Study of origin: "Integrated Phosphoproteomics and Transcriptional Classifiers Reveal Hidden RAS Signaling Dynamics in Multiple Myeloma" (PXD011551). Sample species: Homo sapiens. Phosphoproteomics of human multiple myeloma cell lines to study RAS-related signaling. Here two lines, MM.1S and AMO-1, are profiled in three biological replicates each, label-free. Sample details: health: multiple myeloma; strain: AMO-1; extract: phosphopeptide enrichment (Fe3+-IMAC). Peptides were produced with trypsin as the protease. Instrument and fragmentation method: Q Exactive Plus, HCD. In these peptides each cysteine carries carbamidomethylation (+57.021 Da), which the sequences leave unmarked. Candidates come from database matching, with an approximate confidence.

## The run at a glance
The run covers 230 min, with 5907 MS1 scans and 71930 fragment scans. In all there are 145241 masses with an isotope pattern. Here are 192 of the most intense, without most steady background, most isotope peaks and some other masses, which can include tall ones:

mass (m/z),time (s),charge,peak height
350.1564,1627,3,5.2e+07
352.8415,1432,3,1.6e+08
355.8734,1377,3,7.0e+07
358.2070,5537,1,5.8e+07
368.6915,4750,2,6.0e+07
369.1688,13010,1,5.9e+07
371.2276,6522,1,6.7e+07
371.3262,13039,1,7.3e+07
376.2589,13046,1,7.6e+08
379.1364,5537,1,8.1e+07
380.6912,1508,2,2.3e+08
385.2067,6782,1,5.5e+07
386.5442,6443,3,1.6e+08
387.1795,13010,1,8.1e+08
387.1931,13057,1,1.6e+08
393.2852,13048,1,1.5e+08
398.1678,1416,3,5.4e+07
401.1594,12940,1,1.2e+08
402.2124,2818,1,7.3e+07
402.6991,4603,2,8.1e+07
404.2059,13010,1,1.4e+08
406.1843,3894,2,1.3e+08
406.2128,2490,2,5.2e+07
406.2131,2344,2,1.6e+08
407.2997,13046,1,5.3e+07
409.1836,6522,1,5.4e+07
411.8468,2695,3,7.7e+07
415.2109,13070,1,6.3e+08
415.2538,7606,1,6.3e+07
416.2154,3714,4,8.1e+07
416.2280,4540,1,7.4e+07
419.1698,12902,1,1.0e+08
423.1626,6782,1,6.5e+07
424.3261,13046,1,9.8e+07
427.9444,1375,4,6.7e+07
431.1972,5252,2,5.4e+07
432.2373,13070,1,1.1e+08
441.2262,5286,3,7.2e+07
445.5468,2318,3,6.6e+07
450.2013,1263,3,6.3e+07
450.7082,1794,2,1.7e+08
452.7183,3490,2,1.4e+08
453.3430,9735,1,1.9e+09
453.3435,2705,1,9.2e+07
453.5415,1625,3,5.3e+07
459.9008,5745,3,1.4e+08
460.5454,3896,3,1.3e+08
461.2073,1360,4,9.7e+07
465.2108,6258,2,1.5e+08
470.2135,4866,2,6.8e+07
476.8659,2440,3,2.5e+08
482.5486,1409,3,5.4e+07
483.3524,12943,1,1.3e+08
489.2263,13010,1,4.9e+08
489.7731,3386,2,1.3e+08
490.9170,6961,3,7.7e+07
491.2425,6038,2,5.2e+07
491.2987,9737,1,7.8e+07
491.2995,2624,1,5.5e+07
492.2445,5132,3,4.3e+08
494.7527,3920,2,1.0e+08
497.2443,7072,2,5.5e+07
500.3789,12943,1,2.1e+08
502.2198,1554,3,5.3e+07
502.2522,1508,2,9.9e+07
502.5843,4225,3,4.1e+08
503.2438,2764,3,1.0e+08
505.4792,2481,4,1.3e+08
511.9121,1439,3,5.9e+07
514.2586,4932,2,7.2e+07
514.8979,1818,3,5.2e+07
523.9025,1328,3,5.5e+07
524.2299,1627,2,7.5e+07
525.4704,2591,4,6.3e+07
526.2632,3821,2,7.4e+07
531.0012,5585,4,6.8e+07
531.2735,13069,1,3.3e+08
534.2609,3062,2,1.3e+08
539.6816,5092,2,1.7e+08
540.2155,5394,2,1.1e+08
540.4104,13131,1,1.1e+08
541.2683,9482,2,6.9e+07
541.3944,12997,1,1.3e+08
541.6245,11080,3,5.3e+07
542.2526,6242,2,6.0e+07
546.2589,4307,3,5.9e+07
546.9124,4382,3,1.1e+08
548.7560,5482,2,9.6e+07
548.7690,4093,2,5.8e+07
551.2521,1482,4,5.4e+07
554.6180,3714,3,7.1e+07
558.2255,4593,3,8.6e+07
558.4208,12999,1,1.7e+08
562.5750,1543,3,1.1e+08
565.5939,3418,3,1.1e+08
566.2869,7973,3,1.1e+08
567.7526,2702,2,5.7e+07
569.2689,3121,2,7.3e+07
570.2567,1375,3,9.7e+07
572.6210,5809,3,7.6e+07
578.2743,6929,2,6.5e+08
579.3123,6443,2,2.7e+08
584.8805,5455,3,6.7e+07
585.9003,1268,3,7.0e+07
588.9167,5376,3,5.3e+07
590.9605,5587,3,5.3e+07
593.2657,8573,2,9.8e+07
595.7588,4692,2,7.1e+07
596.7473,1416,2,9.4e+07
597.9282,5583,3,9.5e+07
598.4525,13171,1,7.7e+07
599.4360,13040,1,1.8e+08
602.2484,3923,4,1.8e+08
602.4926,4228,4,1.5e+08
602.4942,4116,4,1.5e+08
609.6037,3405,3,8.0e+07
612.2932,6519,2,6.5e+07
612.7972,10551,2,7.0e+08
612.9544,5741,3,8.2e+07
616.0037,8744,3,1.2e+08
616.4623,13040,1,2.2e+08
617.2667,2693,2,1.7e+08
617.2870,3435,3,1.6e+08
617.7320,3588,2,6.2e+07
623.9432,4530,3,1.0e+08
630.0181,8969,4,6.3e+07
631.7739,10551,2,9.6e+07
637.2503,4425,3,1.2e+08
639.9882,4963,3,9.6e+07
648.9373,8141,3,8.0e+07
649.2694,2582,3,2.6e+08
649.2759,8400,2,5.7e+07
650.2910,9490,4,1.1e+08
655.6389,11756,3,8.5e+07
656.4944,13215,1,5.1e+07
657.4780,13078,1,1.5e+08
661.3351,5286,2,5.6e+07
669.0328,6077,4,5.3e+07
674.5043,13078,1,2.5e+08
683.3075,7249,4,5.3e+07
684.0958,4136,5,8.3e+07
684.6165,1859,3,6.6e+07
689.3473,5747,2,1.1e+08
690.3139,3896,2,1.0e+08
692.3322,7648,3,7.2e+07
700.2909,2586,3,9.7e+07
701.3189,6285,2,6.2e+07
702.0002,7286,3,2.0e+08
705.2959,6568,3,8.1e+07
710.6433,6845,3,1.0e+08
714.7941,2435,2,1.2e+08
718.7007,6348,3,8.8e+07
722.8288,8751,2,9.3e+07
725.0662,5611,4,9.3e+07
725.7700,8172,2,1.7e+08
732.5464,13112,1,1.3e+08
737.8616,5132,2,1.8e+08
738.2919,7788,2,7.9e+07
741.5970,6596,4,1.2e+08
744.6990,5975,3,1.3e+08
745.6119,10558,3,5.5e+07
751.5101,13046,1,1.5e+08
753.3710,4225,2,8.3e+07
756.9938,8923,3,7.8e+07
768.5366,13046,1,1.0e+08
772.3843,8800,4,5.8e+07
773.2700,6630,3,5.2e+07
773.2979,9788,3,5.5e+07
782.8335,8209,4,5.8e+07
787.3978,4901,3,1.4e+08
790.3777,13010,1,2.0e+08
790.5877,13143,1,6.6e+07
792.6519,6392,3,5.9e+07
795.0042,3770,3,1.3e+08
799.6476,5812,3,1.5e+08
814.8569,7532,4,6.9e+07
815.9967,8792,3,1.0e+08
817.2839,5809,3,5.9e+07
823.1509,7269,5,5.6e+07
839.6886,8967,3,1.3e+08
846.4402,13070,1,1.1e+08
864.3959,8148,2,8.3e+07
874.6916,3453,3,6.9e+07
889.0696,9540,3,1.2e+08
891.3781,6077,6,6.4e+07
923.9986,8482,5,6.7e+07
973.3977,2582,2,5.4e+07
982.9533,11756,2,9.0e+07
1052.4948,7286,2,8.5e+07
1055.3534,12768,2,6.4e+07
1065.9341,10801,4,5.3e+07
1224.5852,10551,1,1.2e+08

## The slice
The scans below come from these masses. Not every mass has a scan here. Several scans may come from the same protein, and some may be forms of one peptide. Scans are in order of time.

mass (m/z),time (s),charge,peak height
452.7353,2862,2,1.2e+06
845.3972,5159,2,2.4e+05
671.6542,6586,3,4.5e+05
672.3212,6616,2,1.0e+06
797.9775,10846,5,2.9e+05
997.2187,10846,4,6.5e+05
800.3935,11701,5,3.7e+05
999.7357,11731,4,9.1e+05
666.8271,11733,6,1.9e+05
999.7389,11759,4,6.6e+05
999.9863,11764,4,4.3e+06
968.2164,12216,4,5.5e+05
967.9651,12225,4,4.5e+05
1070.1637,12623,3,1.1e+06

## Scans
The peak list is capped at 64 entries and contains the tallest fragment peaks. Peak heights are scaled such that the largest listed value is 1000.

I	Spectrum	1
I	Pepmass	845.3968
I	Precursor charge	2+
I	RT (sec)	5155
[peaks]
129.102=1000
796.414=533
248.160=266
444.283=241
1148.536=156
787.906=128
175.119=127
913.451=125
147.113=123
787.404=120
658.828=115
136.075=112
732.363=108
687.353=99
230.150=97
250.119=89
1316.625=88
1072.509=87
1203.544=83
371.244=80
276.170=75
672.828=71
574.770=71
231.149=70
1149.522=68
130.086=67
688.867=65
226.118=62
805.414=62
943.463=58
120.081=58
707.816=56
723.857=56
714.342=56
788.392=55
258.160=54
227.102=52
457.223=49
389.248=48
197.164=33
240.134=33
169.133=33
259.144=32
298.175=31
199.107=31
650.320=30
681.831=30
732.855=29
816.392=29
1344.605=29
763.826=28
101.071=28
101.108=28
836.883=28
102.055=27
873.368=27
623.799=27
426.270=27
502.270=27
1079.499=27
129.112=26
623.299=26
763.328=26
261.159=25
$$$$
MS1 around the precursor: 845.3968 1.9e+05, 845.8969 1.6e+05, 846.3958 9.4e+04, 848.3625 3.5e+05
Top candidate: KFLMECRNS(ph)PVTK, 99%
Fragment matches: 101.108 [a1], 102.055 [imm E], 120.081 [imm F], 129.102 [y1-H2O], 129.112 [imm R], 130.086 [y1-NH3], 147.113 [y1], 230.150 [y2-H2O], 248.160 [y2], 258.160 [b2-H2O], 259.144 [b2-NH3], 261.159 [int FL], 276.170 [b2], 298.175 [int PVT], 371.244 [b3-H2O], 389.248 [b3], 426.270 [y4-H2O], 444.283 [y4], 574.770 [b9-H3PO4²⁺], 623.299 [b10-H3PO4²⁺], 623.799 [b10-H3PO4²⁺+i], 658.828 [y11-H3PO4²⁺], 672.828 [b11-H3PO4²⁺], 707.816 [y11²⁺], 732.363 [y12-H3PO4²⁺], 763.328 [b12-H2O²⁺], 763.826 [b12-NH3²⁺], 796.414 [precursor-H3PO4²⁺], 836.883 [precursor-NH3²⁺], 943.463 [y8-H3PO4], 1072.509 [y9-H3PO4], 1079.499 [b8], 1148.536 [b9-H3PO4], 1203.544 [y10-H3PO4], 1316.625 [y11-H3PO4]

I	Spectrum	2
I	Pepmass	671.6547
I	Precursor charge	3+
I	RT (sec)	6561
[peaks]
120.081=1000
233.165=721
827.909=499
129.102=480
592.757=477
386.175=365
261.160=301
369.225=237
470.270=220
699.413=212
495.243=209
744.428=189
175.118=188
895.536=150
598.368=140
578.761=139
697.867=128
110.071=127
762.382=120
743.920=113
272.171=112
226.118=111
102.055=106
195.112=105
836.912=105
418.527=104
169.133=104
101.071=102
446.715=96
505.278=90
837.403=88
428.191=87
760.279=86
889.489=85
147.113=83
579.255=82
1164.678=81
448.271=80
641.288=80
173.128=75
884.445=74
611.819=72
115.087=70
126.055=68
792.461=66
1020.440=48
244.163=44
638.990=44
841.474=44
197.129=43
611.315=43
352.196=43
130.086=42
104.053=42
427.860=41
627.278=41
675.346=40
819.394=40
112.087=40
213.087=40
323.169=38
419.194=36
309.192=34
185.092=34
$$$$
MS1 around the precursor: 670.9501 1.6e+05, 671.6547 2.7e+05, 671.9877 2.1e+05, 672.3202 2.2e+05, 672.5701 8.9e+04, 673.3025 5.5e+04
Top candidate: FLMECRNS(ph)PVTKTPPR, 99%
Fragment matches: 102.055 [imm E], 104.053 [imm M], 112.087 [imm R-NH3], 120.081 [imm F], 169.133 [int PV-CO], 175.118 [y1], 195.112 [int PP], 197.129 [int PV], 233.165 [a2], 261.160 [b2], 272.171 [y2], 352.196 [y3-NH3], 369.225 [y3], 419.194 [b6²⁺], 448.271 [y8²⁺], 470.270 [y4], 598.368 [y5], 638.990 [precursor-H3PO4³⁺], 697.867 [y12-H3PO4²⁺], 699.413 [y6], 762.382 [y13-H3PO4²⁺], 827.909 [y14-H3PO4²⁺], 884.445 [y15-H3PO4²⁺], 895.536 [y8], 1020.440 [b8-H3PO4]

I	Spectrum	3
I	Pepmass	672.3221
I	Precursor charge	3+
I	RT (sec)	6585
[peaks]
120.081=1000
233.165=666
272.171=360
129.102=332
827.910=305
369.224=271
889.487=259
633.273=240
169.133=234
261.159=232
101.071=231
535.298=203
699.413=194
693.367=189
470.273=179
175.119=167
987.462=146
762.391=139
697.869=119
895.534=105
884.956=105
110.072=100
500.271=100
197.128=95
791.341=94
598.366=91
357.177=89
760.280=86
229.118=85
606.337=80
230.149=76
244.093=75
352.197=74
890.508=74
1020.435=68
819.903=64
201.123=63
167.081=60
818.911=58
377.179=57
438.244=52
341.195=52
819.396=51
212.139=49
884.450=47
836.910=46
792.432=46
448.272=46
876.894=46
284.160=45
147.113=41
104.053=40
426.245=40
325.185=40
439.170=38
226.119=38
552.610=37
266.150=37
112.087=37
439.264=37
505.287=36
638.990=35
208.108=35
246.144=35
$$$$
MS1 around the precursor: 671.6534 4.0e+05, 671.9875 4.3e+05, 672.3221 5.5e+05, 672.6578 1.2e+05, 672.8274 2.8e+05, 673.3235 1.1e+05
Top candidate: FLMECRNS(ph)PVTKTPPR via the M+2 peak, 99%
Fragment matches: 104.053 [imm M], 112.087 [imm R-NH3], 120.081 [imm F], 169.133 [int PV-CO], 175.119 [y1], 197.128 [int PV], 201.123 [int VT], 212.139 [int TK-H2O], 230.149 [int TK], 233.165 [a2], 261.159 [b2], 272.171 [y2], 352.197 [y3-NH3], 369.224 [y3], 439.264 [y8-H2O²⁺], 448.272 [y8²⁺], 470.273 [y4], 598.366 [y5], 638.990 [precursor-H3PO4³⁺], 697.869 [y12-H3PO4²⁺], 699.413 [y6], 762.391 [y13-H3PO4²⁺], 827.910 [y14-H3PO4²⁺], 876.894 [y14²⁺], 884.450 [y15-H3PO4²⁺], 884.956 [y15-H3PO4²⁺+i], 895.534 [y8], 1020.435 [b8-H3PO4]

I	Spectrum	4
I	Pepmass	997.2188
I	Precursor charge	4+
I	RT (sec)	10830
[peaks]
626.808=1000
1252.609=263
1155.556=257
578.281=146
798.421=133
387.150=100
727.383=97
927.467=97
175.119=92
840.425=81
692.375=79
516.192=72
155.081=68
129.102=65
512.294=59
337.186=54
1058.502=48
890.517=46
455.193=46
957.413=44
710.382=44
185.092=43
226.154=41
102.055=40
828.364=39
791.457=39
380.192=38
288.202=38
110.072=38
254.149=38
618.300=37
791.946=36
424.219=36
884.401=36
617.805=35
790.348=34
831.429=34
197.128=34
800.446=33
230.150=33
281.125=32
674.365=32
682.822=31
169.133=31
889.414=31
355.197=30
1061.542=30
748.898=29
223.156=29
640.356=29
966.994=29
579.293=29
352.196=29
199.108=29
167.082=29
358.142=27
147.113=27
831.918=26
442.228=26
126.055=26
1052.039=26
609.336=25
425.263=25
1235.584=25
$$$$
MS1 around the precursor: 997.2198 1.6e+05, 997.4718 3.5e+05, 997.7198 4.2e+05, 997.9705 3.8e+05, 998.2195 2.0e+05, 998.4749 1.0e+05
Top candidate: NS(ph)PVTKTPPRDLPTIPGVTS(ph)PSSDEPPMEASQSHLR, 40%; NS(ph)PVTKTPPRDLPT(ph)IPGVTSPSSDEPPMEASQSHLR, 30%; NS(ph)PVTKT(ph)PPRDLPTIPGVTSPSSDEPPMEASQSHLR, 15%; NS(ph)PVTKTPPRDLPTIPGVT(ph)SPSSDEPPMEASQSHLR, 5%
The peaks do not settle the modification site.
Fragment matches under the best match: 102.055 [imm E], 110.072 [imm H], 155.081 [int PG], 167.082 [int PS-H2O], 169.133 [int PV-CO], 175.119 [y1], 185.092 [int PS], 197.128 [int PV], 199.108 [int TP], 230.150 [int TK], 254.149 [int PGV], 281.125 [b3-H3PO4], 288.202 [y2], 355.197 [int PGVT], 358.142 [int PME], 380.192 [b4-H3PO4], 387.150 [int PSSD], 425.263 [y3], 455.193 [int EPPM], 512.294 [y4], 516.192 [int PSSDE], 578.281 [y10²⁺], 609.336 [b6-H3PO4], 617.805 [y11-H2O²⁺], 618.300 [y11-NH3²⁺], 626.808 [y11²⁺], 640.356 [y5], 682.822 [y12-NH3²⁺], 710.382 [b7-H3PO4], 727.383 [y6], 790.348 [b7-H2O], 798.421 [y7], 800.446 [b15-H3PO4²⁺], 840.425 [b15-H2O²⁺], 884.401 [y16²⁺], 927.467 [y8], 966.994 [b18-H2O²⁺], 1058.502 [y9], 1155.556 [y10], 1252.609 [y11]

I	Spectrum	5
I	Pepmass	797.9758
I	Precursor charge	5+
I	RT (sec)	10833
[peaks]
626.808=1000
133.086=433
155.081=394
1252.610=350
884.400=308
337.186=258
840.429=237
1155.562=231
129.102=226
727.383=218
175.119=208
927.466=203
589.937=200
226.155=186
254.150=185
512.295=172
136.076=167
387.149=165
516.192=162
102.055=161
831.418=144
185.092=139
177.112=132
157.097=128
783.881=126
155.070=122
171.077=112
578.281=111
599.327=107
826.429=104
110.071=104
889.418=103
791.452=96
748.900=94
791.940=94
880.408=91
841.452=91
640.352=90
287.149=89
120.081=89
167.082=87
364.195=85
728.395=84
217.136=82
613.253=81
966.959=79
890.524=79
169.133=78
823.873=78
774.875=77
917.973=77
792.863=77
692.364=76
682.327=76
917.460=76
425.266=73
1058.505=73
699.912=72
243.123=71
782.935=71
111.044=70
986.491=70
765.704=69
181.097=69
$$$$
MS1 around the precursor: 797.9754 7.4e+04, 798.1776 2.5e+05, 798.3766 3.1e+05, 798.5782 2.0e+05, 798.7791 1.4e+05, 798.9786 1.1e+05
Top candidate: NS(ph)PVTKT(ph)PPRDLPTIPGVTSPSSDEPPMEASQSHLR, 55%; NS(ph)PVT(ph)KTPPRDLPTIPGVTSPSSDEPPMEASQSHLR, 10%; NS(ph)PVTKTPPRDLPT(ph)IPGVTSPSSDEPPMEASQSHLR, 10%; NSPVT(ph)KT(ph)PPRDLPTIPGVTSPSSDEPPMEASQSHLR, 5%
The peaks do not settle the modification site.
Fragment matches under the best match: 102.055 [imm E], 110.071 [imm H], 129.102 [int GV-CO], 155.081 [int PG], 157.097 [int GV], 167.082 [int SP-H2O], 175.119 [y1], 185.092 [int SP], 254.150 [int PGV], 364.195 [y6²⁺], 387.149 [int PSSD], 425.266 [y3], 512.295 [y4], 516.192 [int PSSDE], 578.281 [y10²⁺], 589.937 [y16³⁺], 626.808 [y11²⁺], 640.352 [y5], 682.327 [y12-H2O²⁺], 727.383 [y6], 783.881 [b14-H3PO4²⁺], 823.873 [b14-H2O²⁺], 840.429 [b15-H3PO4²⁺], 880.408 [b15-H2O²⁺], 884.400 [y16²⁺], 889.418 [b15²⁺], 917.460 [b17-H3PO4²⁺], 927.466 [y8], 1058.505 [y9], 1155.562 [y10], 1252.610 [y11]

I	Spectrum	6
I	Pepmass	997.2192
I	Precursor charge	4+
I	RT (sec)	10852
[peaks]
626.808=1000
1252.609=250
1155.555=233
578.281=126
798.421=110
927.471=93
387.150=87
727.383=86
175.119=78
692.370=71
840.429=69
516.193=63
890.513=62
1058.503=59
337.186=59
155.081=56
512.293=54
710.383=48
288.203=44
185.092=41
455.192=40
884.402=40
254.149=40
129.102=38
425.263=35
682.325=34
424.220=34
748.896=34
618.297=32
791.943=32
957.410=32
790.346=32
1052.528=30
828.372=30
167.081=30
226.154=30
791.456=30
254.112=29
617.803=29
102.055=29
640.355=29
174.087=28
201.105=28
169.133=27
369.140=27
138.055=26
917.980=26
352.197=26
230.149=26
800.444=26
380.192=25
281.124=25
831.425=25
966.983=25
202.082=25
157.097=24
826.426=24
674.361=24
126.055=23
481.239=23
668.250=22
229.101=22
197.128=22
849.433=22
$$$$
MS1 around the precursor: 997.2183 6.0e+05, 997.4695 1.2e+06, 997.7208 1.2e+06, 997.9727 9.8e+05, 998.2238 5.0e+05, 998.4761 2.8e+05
Top candidate: NS(ph)PVTKTPPRDLPTIPGVTS(ph)PSSDEPPMEASQSHLR, 35%; NSPVTKT(ph)PPRDLPTIPGVTS(ph)PSSDEPPMEASQSHLR, 25%; NSPVT(ph)KTPPRDLPTIPGVTS(ph)PSSDEPPMEASQSHLR, 15%
The peaks do not settle the modification site.
Fragment matches under the best match: 102.055 [imm E], 129.102 [int GV-CO], 155.081 [int PG], 157.097 [int GV], 167.081 [int PS-H2O], 169.133 [int PV-CO], 175.119 [y1], 185.092 [int PS], 197.128 [int PV], 201.105 [int PM-CO], 229.101 [int PM], 230.149 [int TK], 254.149 [int PGV], 281.124 [b3-H3PO4], 288.203 [y2], 380.192 [b4-H3PO4], 387.150 [int PSSD], 425.263 [y3], 455.192 [int EPPM], 481.239 [b5-H3PO4], 512.293 [y4], 516.193 [int PSSDE], 578.281 [y10²⁺], 617.803 [y11-H2O²⁺], 618.297 [y11-NH3²⁺], 626.808 [y11²⁺], 640.355 [y5], 682.325 [y12-H2O²⁺], 710.383 [b7-H3PO4], 727.383 [y6], 790.346 [b7-H2O], 798.421 [y7], 800.444 [b15-H3PO4²⁺], 840.429 [b15-H2O²⁺], 849.433 [b15²⁺], 884.402 [y16²⁺], 927.471 [y8], 1058.503 [y9], 1155.555 [y10], 1252.609 [y11]

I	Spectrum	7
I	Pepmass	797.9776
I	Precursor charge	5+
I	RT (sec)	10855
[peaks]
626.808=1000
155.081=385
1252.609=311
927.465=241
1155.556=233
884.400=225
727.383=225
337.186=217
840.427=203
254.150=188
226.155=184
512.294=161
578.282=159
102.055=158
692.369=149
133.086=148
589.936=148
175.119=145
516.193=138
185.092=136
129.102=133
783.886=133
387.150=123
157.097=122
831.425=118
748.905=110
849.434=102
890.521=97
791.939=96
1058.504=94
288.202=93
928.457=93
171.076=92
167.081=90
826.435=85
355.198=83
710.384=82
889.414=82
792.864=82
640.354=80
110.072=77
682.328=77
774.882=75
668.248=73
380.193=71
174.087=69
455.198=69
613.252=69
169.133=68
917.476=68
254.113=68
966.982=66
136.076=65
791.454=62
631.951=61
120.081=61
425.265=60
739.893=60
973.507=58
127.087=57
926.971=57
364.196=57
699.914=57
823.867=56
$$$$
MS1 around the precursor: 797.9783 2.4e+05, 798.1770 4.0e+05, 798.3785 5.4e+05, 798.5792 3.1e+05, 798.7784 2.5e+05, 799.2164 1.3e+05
Top candidate: NS(ph)PVTKTPPRDLPT(ph)IPGVTSPSSDEPPMEASQSHLR, 45%; NS(ph)PVTKT(ph)PPRDLPTIPGVTSPSSDEPPMEASQSHLR, 30%; NS(ph)PVT(ph)KTPPRDLPTIPGVTSPSSDEPPMEASQSHLR, 5%; NSPVTKT(ph)PPRDLPT(ph)IPGVTSPSSDEPPMEASQSHLR, 5%
The peaks do not settle the modification site.
Fragment matches under the best match: 102.055 [imm E], 110.072 [imm H], 127.087 [int PG-CO], 129.102 [int GV-CO], 155.081 [int PG], 157.097 [int GV], 167.081 [int SP-H2O], 175.119 [y1], 185.092 [int SP], 254.150 [int PGV], 288.202 [y2], 355.198 [int PGVT], 364.196 [y6²⁺], 380.193 [b4-H3PO4], 387.150 [int PSSD], 425.265 [y3], 455.198 [int EPPM], 512.294 [y4], 516.193 [int PSSDE], 578.282 [y10²⁺], 589.936 [y16³⁺], 626.808 [y11²⁺], 640.354 [y5], 682.328 [y12-H2O²⁺], 710.384 [b7-H3PO4], 727.383 [y6], 783.886 [b14-H3PO4²⁺], 823.867 [b14-H2O²⁺], 840.427 [b15-H3PO4²⁺], 884.400 [y16²⁺], 889.414 [b15²⁺], 927.465 [y8], 1058.504 [y9], 1155.556 [y10], 1252.609 [y11]

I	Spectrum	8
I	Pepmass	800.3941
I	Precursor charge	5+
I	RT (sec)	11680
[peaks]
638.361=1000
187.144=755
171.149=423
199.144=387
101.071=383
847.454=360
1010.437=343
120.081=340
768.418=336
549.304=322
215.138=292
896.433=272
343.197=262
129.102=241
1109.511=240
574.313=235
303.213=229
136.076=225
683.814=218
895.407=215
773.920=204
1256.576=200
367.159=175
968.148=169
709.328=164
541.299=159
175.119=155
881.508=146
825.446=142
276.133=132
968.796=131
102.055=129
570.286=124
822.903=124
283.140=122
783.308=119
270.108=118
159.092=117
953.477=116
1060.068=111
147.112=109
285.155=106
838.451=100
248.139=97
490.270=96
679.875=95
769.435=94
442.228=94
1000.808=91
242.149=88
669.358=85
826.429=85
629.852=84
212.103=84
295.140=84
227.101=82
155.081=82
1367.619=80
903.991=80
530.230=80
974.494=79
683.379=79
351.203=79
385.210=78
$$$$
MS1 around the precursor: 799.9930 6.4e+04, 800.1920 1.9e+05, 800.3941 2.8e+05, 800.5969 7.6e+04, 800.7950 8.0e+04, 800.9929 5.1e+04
Top candidate: VVLGDGVQLPPGDYSTT(ph)PGGTLFSTT(ph)PGGTRIIYDRK via the M+2 peak, 45%; VVLGDGVQLPPGDYS(ph)TTPGGTLFSTT(ph)PGGTRIIYDRK via the M+2 peak, 15%; VVLGDGVQLPPGDYST(ph)TPGGTLFSTT(ph)PGGTRIIYDRK via the M+2 peak, 10%; VVLGDGVQLPPGDY(ph)STTPGGTLFSTT(ph)PGGTRIIYDRK via the M+2 peak, 10%
The peaks do not settle the modification site.
Fragment matches under the best match: 101.071 [imm Q], 120.081 [imm F], 129.102 [y1-H2O], 136.076 [imm Y], 147.112 [y1], 171.149 [a2], 199.144 [b2], 212.103 [int PGG], 270.108 [int PGD], 285.155 [int GVQ], 303.213 [y2], 367.159 [int PPGD], 385.210 [int VLGD], 541.299 [b6], 629.852 [y11-NH3²⁺], 638.361 [y11²⁺], 679.875 [y12-H3PO4²⁺], 768.418 [b8], 773.920 [y14-H3PO4²⁺], 822.903 [y14²⁺], 847.454 [y15-H3PO4²⁺], 881.508 [b9], 903.991 [y16-H3PO4²⁺], 1060.068 [y20-H3PO4²⁺]

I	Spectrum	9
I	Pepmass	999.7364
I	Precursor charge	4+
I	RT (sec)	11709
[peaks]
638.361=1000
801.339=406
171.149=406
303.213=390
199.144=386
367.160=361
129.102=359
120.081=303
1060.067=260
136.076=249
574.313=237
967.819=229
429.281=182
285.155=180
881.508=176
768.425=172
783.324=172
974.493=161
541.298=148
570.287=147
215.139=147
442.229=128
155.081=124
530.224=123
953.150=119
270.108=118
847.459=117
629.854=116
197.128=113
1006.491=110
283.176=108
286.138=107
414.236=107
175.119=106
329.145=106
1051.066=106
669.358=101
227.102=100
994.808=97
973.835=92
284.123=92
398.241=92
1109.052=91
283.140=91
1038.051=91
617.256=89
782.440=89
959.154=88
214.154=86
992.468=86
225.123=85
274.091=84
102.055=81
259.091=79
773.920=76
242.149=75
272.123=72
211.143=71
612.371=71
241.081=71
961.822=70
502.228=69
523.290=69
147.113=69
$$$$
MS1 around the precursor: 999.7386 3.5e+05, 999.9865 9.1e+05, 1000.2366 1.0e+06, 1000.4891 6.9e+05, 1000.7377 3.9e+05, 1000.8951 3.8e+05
Top candidate: VVLGDGVQLPPGDYSTT(ph)PGGTLFSTT(ph)PGGTRIIYDRK, 20%; VVLGDGVQLPPGDYSTT(ph)PGGTLFS(ph)TTPGGTRIIYDRK, 20%; VVLGDGVQLPPGDYS(ph)TTPGGTLFSTT(ph)PGGTRIIYDRK, 10%; VVLGDGVQLPPGDYS(ph)TTPGGTLFS(ph)TTPGGTRIIYDRK, 10%
The peaks do not settle the modification site.
Fragment matches under the best match: 120.081 [imm F], 129.102 [y1-H2O], 136.076 [imm Y], 147.113 [y1], 171.149 [a2], 199.144 [b2], 270.108 [int PGD], 272.123 [int DGV], 285.155 [int GVQ], 286.138 [int LGD], 303.213 [y2], 329.145 [int GDGV], 367.160 [int PPGD], 398.241 [int GVQL], 523.290 [b6-H2O], 530.224 [int PPGDY], 541.298 [b6], 617.256 [int PPGDYS], 629.854 [y11-NH3²⁺], 638.361 [y11²⁺], 768.425 [b8], 773.920 [y14-H3PO4²⁺], 847.459 [y15-H3PO4²⁺], 881.508 [b9], 1060.067 [y20-H3PO4²⁺], 1109.052 [y20²⁺]

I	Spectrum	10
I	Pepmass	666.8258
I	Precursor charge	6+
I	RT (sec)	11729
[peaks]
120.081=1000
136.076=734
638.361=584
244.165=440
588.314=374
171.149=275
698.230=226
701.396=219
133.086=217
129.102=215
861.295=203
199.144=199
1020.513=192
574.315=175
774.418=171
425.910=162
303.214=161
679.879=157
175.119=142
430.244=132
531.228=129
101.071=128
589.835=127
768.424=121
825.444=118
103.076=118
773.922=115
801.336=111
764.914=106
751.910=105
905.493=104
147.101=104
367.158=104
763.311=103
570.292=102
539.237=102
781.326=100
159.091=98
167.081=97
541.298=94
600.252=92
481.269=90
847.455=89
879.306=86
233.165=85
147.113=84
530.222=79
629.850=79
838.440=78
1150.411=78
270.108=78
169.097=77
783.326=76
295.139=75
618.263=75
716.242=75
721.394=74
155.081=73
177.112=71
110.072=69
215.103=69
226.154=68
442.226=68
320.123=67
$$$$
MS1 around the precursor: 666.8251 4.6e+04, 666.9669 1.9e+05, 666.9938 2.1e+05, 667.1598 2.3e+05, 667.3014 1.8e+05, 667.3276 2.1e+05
Top candidate: VVLGDGVQLPPGDYSTT(ph)PGGTLFSTT(ph)PGGTRIIYDRK, 45%; VVLGDGVQLPPGDYS(ph)TTPGGTLFSTT(ph)PGGTRIIYDRK, 15%; VVLGDGVQLPPGDYST(ph)TPGGTLFSTT(ph)PGGTRIIYDRK, 10%; VVLGDGVQLPPGDYSTTPGGT(ph)LFSTT(ph)PGGTRIIYDRK, 5%
The peaks do not settle the modification site.
Fragment matches under the best match: 101.071 [imm Q], 120.081 [imm F], 129.102 [y1-H2O], 136.076 [imm Y], 147.113 [y1], 171.149 [a2], 199.144 [b2], 270.108 [int PGD], 303.214 [y2], 367.158 [int PPGD], 425.910 [y11³⁺], 530.222 [int PPGDY], 541.298 [b6], 589.835 [y10²⁺], 629.850 [y11-NH3²⁺], 638.361 [y11²⁺], 679.879 [y12-H3PO4²⁺], 768.424 [b8], 773.922 [y14-H3PO4²⁺], 774.418 [y14-H3PO4²⁺+i], 847.455 [y15-H3PO4²⁺]

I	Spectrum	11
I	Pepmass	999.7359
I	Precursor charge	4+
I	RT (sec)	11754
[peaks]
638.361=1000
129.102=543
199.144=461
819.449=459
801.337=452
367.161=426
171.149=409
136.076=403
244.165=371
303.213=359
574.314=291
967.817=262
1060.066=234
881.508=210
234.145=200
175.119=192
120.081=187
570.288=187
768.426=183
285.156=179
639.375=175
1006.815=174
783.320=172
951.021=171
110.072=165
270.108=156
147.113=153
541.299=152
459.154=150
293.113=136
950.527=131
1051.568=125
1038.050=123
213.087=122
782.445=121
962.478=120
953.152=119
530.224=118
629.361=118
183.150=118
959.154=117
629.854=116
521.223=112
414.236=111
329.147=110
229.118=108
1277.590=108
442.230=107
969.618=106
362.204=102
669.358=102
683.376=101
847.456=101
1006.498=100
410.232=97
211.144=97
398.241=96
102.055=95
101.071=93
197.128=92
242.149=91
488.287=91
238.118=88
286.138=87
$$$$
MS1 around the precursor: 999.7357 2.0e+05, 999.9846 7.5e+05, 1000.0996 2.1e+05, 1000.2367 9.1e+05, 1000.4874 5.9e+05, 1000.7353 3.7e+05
Top candidate: VVLGDGVQLPPGDYSTT(ph)PGGTLFSTT(ph)PGGTRIIYDRK, 25%; VVLGDGVQLPPGDYSTT(ph)PGGTLFS(ph)TTPGGTRIIYDRK, 20%; VVLGDGVQLPPGDYS(ph)TTPGGTLFSTT(ph)PGGTRIIYDRK, 10%; VVLGDGVQLPPGDYS(ph)TTPGGTLFS(ph)TTPGGTRIIYDRK, 10%
The peaks do not settle the modification site.
Fragment matches under the best match: 101.071 [imm Q], 120.081 [imm F], 129.102 [y1-H2O], 136.076 [imm Y], 147.113 [y1], 171.149 [a2], 199.144 [b2], 270.108 [int PGD], 285.156 [int GVQ], 286.138 [int LGD], 303.213 [y2], 329.147 [int GDGV], 367.161 [int PPGD], 398.241 [int GVQL], 530.224 [int PPGDY], 541.299 [b6], 629.361 [y11-H2O²⁺], 629.854 [y11-NH3²⁺], 638.361 [y11²⁺], 768.426 [b8], 847.456 [y15-H3PO4²⁺], 881.508 [b9], 1060.066 [y20-H3PO4²⁺]

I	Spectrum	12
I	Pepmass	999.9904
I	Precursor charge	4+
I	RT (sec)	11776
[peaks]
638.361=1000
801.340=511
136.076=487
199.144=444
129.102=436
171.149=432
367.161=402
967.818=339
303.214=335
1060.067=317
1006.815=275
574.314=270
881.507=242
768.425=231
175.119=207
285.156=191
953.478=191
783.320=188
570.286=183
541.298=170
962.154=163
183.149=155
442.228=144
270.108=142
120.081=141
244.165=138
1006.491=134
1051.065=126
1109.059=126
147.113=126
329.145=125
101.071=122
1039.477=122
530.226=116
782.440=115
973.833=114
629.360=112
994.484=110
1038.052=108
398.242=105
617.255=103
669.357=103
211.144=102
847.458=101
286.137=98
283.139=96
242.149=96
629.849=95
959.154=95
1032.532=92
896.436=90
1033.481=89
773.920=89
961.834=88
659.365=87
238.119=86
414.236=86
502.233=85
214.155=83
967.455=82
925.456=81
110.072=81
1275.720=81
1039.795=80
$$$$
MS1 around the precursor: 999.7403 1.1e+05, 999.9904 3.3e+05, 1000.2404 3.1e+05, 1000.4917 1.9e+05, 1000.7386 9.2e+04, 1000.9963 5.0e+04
Top candidate: VVLGDGVQLPPGDYSTT(ph)PGGTLFS(ph)TTPGGTRIIYDRK via the M+1 peak, 20%; VVLGDGVQLPPGDYSTT(ph)PGGTLFSTT(ph)PGGTRIIYDRK via the M+1 peak, 15%; VVLGDGVQLPPGDYS(ph)TTPGGTLFS(ph)TTPGGTRIIYDRK via the M+1 peak, 10%; VVLGDGVQLPPGDYS(ph)TTPGGTLFSTT(ph)PGGTRIIYDRK via the M+1 peak, 10%
The peaks do not settle the modification site.
Fragment matches under the best match: 101.071 [imm Q], 120.081 [imm F], 129.102 [y1-H2O], 136.076 [imm Y], 147.113 [y1], 171.149 [a2], 183.149 [int LP-CO], 199.144 [b2], 211.144 [int LP], 214.155 [int QL-CO], 242.149 [int QL], 270.108 [int PGD], 285.156 [int GVQ], 286.137 [int LGD], 303.214 [y2], 329.145 [int GDGV], 367.161 [int PPGD], 398.242 [int GVQL], 530.226 [int PPGDY], 541.298 [b6], 617.255 [int PPGDYS], 629.360 [y11-H2O²⁺], 629.849 [y11-NH3²⁺], 638.361 [y11²⁺], 768.425 [b8], 773.920 [y14-H3PO4²⁺], 847.458 [y15-H3PO4²⁺], 881.507 [b9], 896.436 [y15²⁺], 1060.067 [y20-H3PO4²⁺], 1109.059 [y20²⁺], 1275.720 [y11]

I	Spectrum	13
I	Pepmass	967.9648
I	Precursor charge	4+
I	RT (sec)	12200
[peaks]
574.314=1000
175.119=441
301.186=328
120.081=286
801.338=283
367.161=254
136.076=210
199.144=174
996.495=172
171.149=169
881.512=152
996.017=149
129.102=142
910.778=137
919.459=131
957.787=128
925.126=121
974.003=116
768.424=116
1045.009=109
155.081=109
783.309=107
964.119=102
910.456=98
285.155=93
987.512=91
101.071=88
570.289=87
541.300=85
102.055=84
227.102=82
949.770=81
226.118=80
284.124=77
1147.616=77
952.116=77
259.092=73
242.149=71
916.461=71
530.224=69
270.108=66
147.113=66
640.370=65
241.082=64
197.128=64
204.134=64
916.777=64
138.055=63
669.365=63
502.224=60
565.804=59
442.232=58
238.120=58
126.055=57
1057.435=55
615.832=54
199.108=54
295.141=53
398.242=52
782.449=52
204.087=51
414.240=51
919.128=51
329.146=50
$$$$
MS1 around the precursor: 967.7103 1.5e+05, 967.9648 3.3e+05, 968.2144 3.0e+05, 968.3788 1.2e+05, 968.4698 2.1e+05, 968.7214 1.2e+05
Top candidate: VVLGDGVQLPPGDYSTT(ph)PGGTLFSTT(ph)PGGTRIIYDR via the M+1 peak, 35%; VVLGDGVQLPPGDYS(ph)TTPGGTLFSTT(ph)PGGTRIIYDR via the M+1 peak, 20%; VVLGDGVQLPPGDY(ph)STTPGGTLFSTT(ph)PGGTRIIYDR via the M+1 peak, 10%; VVLGDGVQLPPGDYST(ph)TPGGTLFSTT(ph)PGGTRIIYDR via the M+1 peak, 5%
The peaks do not settle the modification site.
Fragment matches under the best match: 101.071 [imm Q], 120.081 [imm F], 136.076 [imm Y], 155.081 [int PG], 171.149 [a2], 175.119 [y1], 199.144 [b2], 242.149 [int QL], 270.108 [int PGD], 285.155 [int GVQ], 329.146 [int GDGV], 367.161 [int PPGD], 398.242 [int GVQL], 530.224 [int PPGDY], 541.300 [b6], 565.804 [y10-NH3²⁺], 574.314 [y10²⁺], 615.832 [y11-H3PO4²⁺], 640.370 [b7], 768.424 [b8], 881.512 [b9], 996.017 [y19-H3PO4²⁺], 996.495 [y18²⁺], 1045.009 [y19²⁺], 1147.616 [y10]

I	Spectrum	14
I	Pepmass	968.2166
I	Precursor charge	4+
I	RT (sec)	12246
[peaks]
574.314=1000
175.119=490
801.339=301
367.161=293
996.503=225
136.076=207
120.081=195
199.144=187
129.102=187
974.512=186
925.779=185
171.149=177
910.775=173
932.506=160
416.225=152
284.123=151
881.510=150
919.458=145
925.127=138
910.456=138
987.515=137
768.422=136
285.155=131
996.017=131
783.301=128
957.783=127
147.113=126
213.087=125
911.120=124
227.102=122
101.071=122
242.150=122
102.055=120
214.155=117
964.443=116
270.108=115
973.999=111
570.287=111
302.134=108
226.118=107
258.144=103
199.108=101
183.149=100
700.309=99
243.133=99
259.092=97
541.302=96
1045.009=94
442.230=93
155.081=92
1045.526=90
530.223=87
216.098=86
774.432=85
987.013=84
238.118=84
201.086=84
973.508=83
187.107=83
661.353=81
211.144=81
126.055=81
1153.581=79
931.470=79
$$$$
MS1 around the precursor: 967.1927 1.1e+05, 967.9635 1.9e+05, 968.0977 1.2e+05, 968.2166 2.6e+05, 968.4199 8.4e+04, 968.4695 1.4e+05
Top candidate: VVLGDGVQLPPGDYSTT(ph)PGGT(ph)LFSTTPGGTRIIYDR via the M+2 peak, 10%; VVLGDGVQLPPGDYSTT(ph)PGGTLFS(ph)TTPGGTRIIYDR via the M+2 peak, 10%; VVLGDGVQLPPGDYSTT(ph)PGGTLFSTT(ph)PGGTRIIYDR via the M+2 peak, 5%; VVLGDGVQLPPGDYS(ph)TTPGGT(ph)LFSTTPGGTRIIYDR via the M+2 peak, 5%
The peaks do not settle the modification site.
Fragment matches under the best match: 101.071 [imm Q], 120.081 [imm F], 136.076 [imm Y], 171.149 [a2], 175.119 [y1], 199.144 [b2], 216.098 [int GGT], 270.108 [int PGD], 285.155 [int GVQ], 367.161 [int PPGD], 530.223 [int PPGDY], 541.302 [b6], 574.314 [y10²⁺], 768.422 [b8], 881.510 [b9], 996.017 [y19-H3PO4²⁺], 1045.009 [y19²⁺]

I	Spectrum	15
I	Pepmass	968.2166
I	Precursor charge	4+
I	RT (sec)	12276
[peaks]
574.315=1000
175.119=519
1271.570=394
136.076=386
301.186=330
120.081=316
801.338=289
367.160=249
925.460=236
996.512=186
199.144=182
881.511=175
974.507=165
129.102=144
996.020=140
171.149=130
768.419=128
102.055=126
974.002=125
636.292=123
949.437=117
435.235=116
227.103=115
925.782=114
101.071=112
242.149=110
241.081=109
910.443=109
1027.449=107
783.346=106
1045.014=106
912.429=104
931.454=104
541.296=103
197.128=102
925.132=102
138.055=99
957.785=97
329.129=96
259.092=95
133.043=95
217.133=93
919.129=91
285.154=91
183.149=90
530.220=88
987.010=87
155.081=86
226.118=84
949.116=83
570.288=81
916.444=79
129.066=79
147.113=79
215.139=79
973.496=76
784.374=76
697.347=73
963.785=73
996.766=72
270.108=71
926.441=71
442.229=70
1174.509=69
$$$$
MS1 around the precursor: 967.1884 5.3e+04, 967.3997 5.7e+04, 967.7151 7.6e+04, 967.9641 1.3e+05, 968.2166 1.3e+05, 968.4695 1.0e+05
Top candidate: VVLGDGVQLPPGDYSTT(ph)PGGT(ph)LFSTTPGGTRIIYDR via the M+2 peak, 10%; VVLGDGVQLPPGDYSTT(ph)PGGTLFS(ph)TTPGGTRIIYDR via the M+2 peak, 10%; VVLGDGVQLPPGDYSTT(ph)PGGTLFSTT(ph)PGGTRIIYDR via the M+2 peak, 10%
The peaks do not settle the modification site.
Fragment matches under the best match: 101.071 [imm Q], 120.081 [imm F], 136.076 [imm Y], 171.149 [a2], 175.119 [y1], 199.144 [b2], 270.108 [int PGD], 285.154 [int GVQ], 367.160 [int PPGD], 541.296 [b6], 574.315 [y10²⁺], 768.419 [b8], 881.511 [b9], 996.020 [y19-H3PO4²⁺], 1045.014 [y19²⁺]

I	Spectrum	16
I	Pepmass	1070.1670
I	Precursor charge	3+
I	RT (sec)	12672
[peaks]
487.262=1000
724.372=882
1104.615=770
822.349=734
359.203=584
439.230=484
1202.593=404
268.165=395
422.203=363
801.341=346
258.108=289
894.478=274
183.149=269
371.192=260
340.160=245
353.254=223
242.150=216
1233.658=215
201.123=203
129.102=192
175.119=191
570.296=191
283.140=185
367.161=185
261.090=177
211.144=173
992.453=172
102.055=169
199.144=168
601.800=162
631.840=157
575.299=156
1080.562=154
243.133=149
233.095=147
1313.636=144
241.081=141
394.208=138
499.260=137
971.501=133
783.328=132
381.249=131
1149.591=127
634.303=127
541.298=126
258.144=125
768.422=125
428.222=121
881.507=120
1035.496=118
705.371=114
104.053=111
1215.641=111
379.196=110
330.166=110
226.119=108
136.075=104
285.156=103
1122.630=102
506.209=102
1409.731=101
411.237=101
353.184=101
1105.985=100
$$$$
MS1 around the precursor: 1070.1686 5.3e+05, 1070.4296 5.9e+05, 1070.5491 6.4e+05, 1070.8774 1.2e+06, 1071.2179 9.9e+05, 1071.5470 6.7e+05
Top candidate: VVLGDGVQLPPGDYSTT(ph)PGGTLFSTT(ph)PGGTR via the M+1 peak, 15%; VVLGDGVQLPPGDYSTTPGGTLFS(ph)TT(ph)PGGTR via the M+1 peak, 10%; VVLGDGVQLPPGDYSTTPGGT(ph)LFSTT(ph)PGGTR via the M+1 peak, 5%; VVLGDGVQLPPGDYSTT(ph)PGGTLFS(ph)TTPGGTR via the M+1 peak, 5%
The peaks do not settle the modification site.
Fragment matches under the best match: 136.075 [imm Y], 175.119 [y1], 199.144 [b2], 487.262 [y5], 541.298 [b6], 570.296 [y6-H3PO4], 768.422 [b8], 881.507 [b9]

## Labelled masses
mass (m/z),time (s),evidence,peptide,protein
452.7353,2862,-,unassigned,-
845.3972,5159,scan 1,KFLMECRNS(ph)PVTK,EIF4EBP1
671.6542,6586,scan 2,FLMECRNS(ph)PVTKTPPR,EIF4EBP1
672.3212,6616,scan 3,FLMECRNS(ph)PVTKTPPR via the M+2 peak,EIF4EBP1
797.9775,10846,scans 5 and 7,NS(ph)PVTKT(ph)PPRDLPTIPGVTSPSSDEPPMEASQSHLR (site uncertain),EIF4EBP1
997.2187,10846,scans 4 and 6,NS(ph)PVTKTPPRDLPTIPGVTS(ph)PSSDEPPMEASQSHLR (site uncertain),EIF4EBP1
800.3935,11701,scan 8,VVLGDGVQLPPGDYSTT(ph)PGGTLFSTT(ph)PGGTRIIYDRK via the M+2 peak (only a guess),"EIF4EBP1, if the peptide is right"
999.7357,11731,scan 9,VVLGDGVQLPPGDYSTT(ph)PGGTLFSTT(ph)PGGTRIIYDRK (only a guess),"EIF4EBP1, if the peptide is right"
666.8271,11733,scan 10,VVLGDGVQLPPGDYSTT(ph)PGGTLFSTT(ph)PGGTRIIYDRK (only a guess),"EIF4EBP1, if the peptide is right"
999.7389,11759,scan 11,VVLGDGVQLPPGDYSTT(ph)PGGTLFSTT(ph)PGGTRIIYDRK (only a guess),"EIF4EBP1, if the peptide is right"
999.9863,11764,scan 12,VVLGDGVQLPPGDYSTT(ph)PGGTLFS(ph)TTPGGTRIIYDRK via the M+1 peak (only a guess),"EIF4EBP1, if the peptide is right"
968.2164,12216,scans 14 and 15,VVLGDGVQLPPGDYSTT(ph)PGGT(ph)LFSTTPGGTRIIYDR via the M+2 peak (only a guess),"EIF4EBP1, if the peptide is right"
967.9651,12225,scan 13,VVLGDGVQLPPGDYSTT(ph)PGGTLFSTT(ph)PGGTRIIYDR via the M+1 peak (only a guess),"EIF4EBP1, if the peptide is right"
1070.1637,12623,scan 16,VVLGDGVQLPPGDYSTT(ph)PGGTLFSTT(ph)PGGTR via the M+1 peak (only a guess),"EIF4EBP1, if the peptide is right"

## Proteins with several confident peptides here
- Scans 1, 2, 3, 4, 5 and 7: 3 peptides of Eukaryotic translation initiation factor 4E-binding protein 1 (EIF4EBP1, Q13541). These scans cover residues 57-99 of its 118 residues. Scans 6, 8, 9, 10, 11, 12, 13, 14, 15 and 16 may belong here too.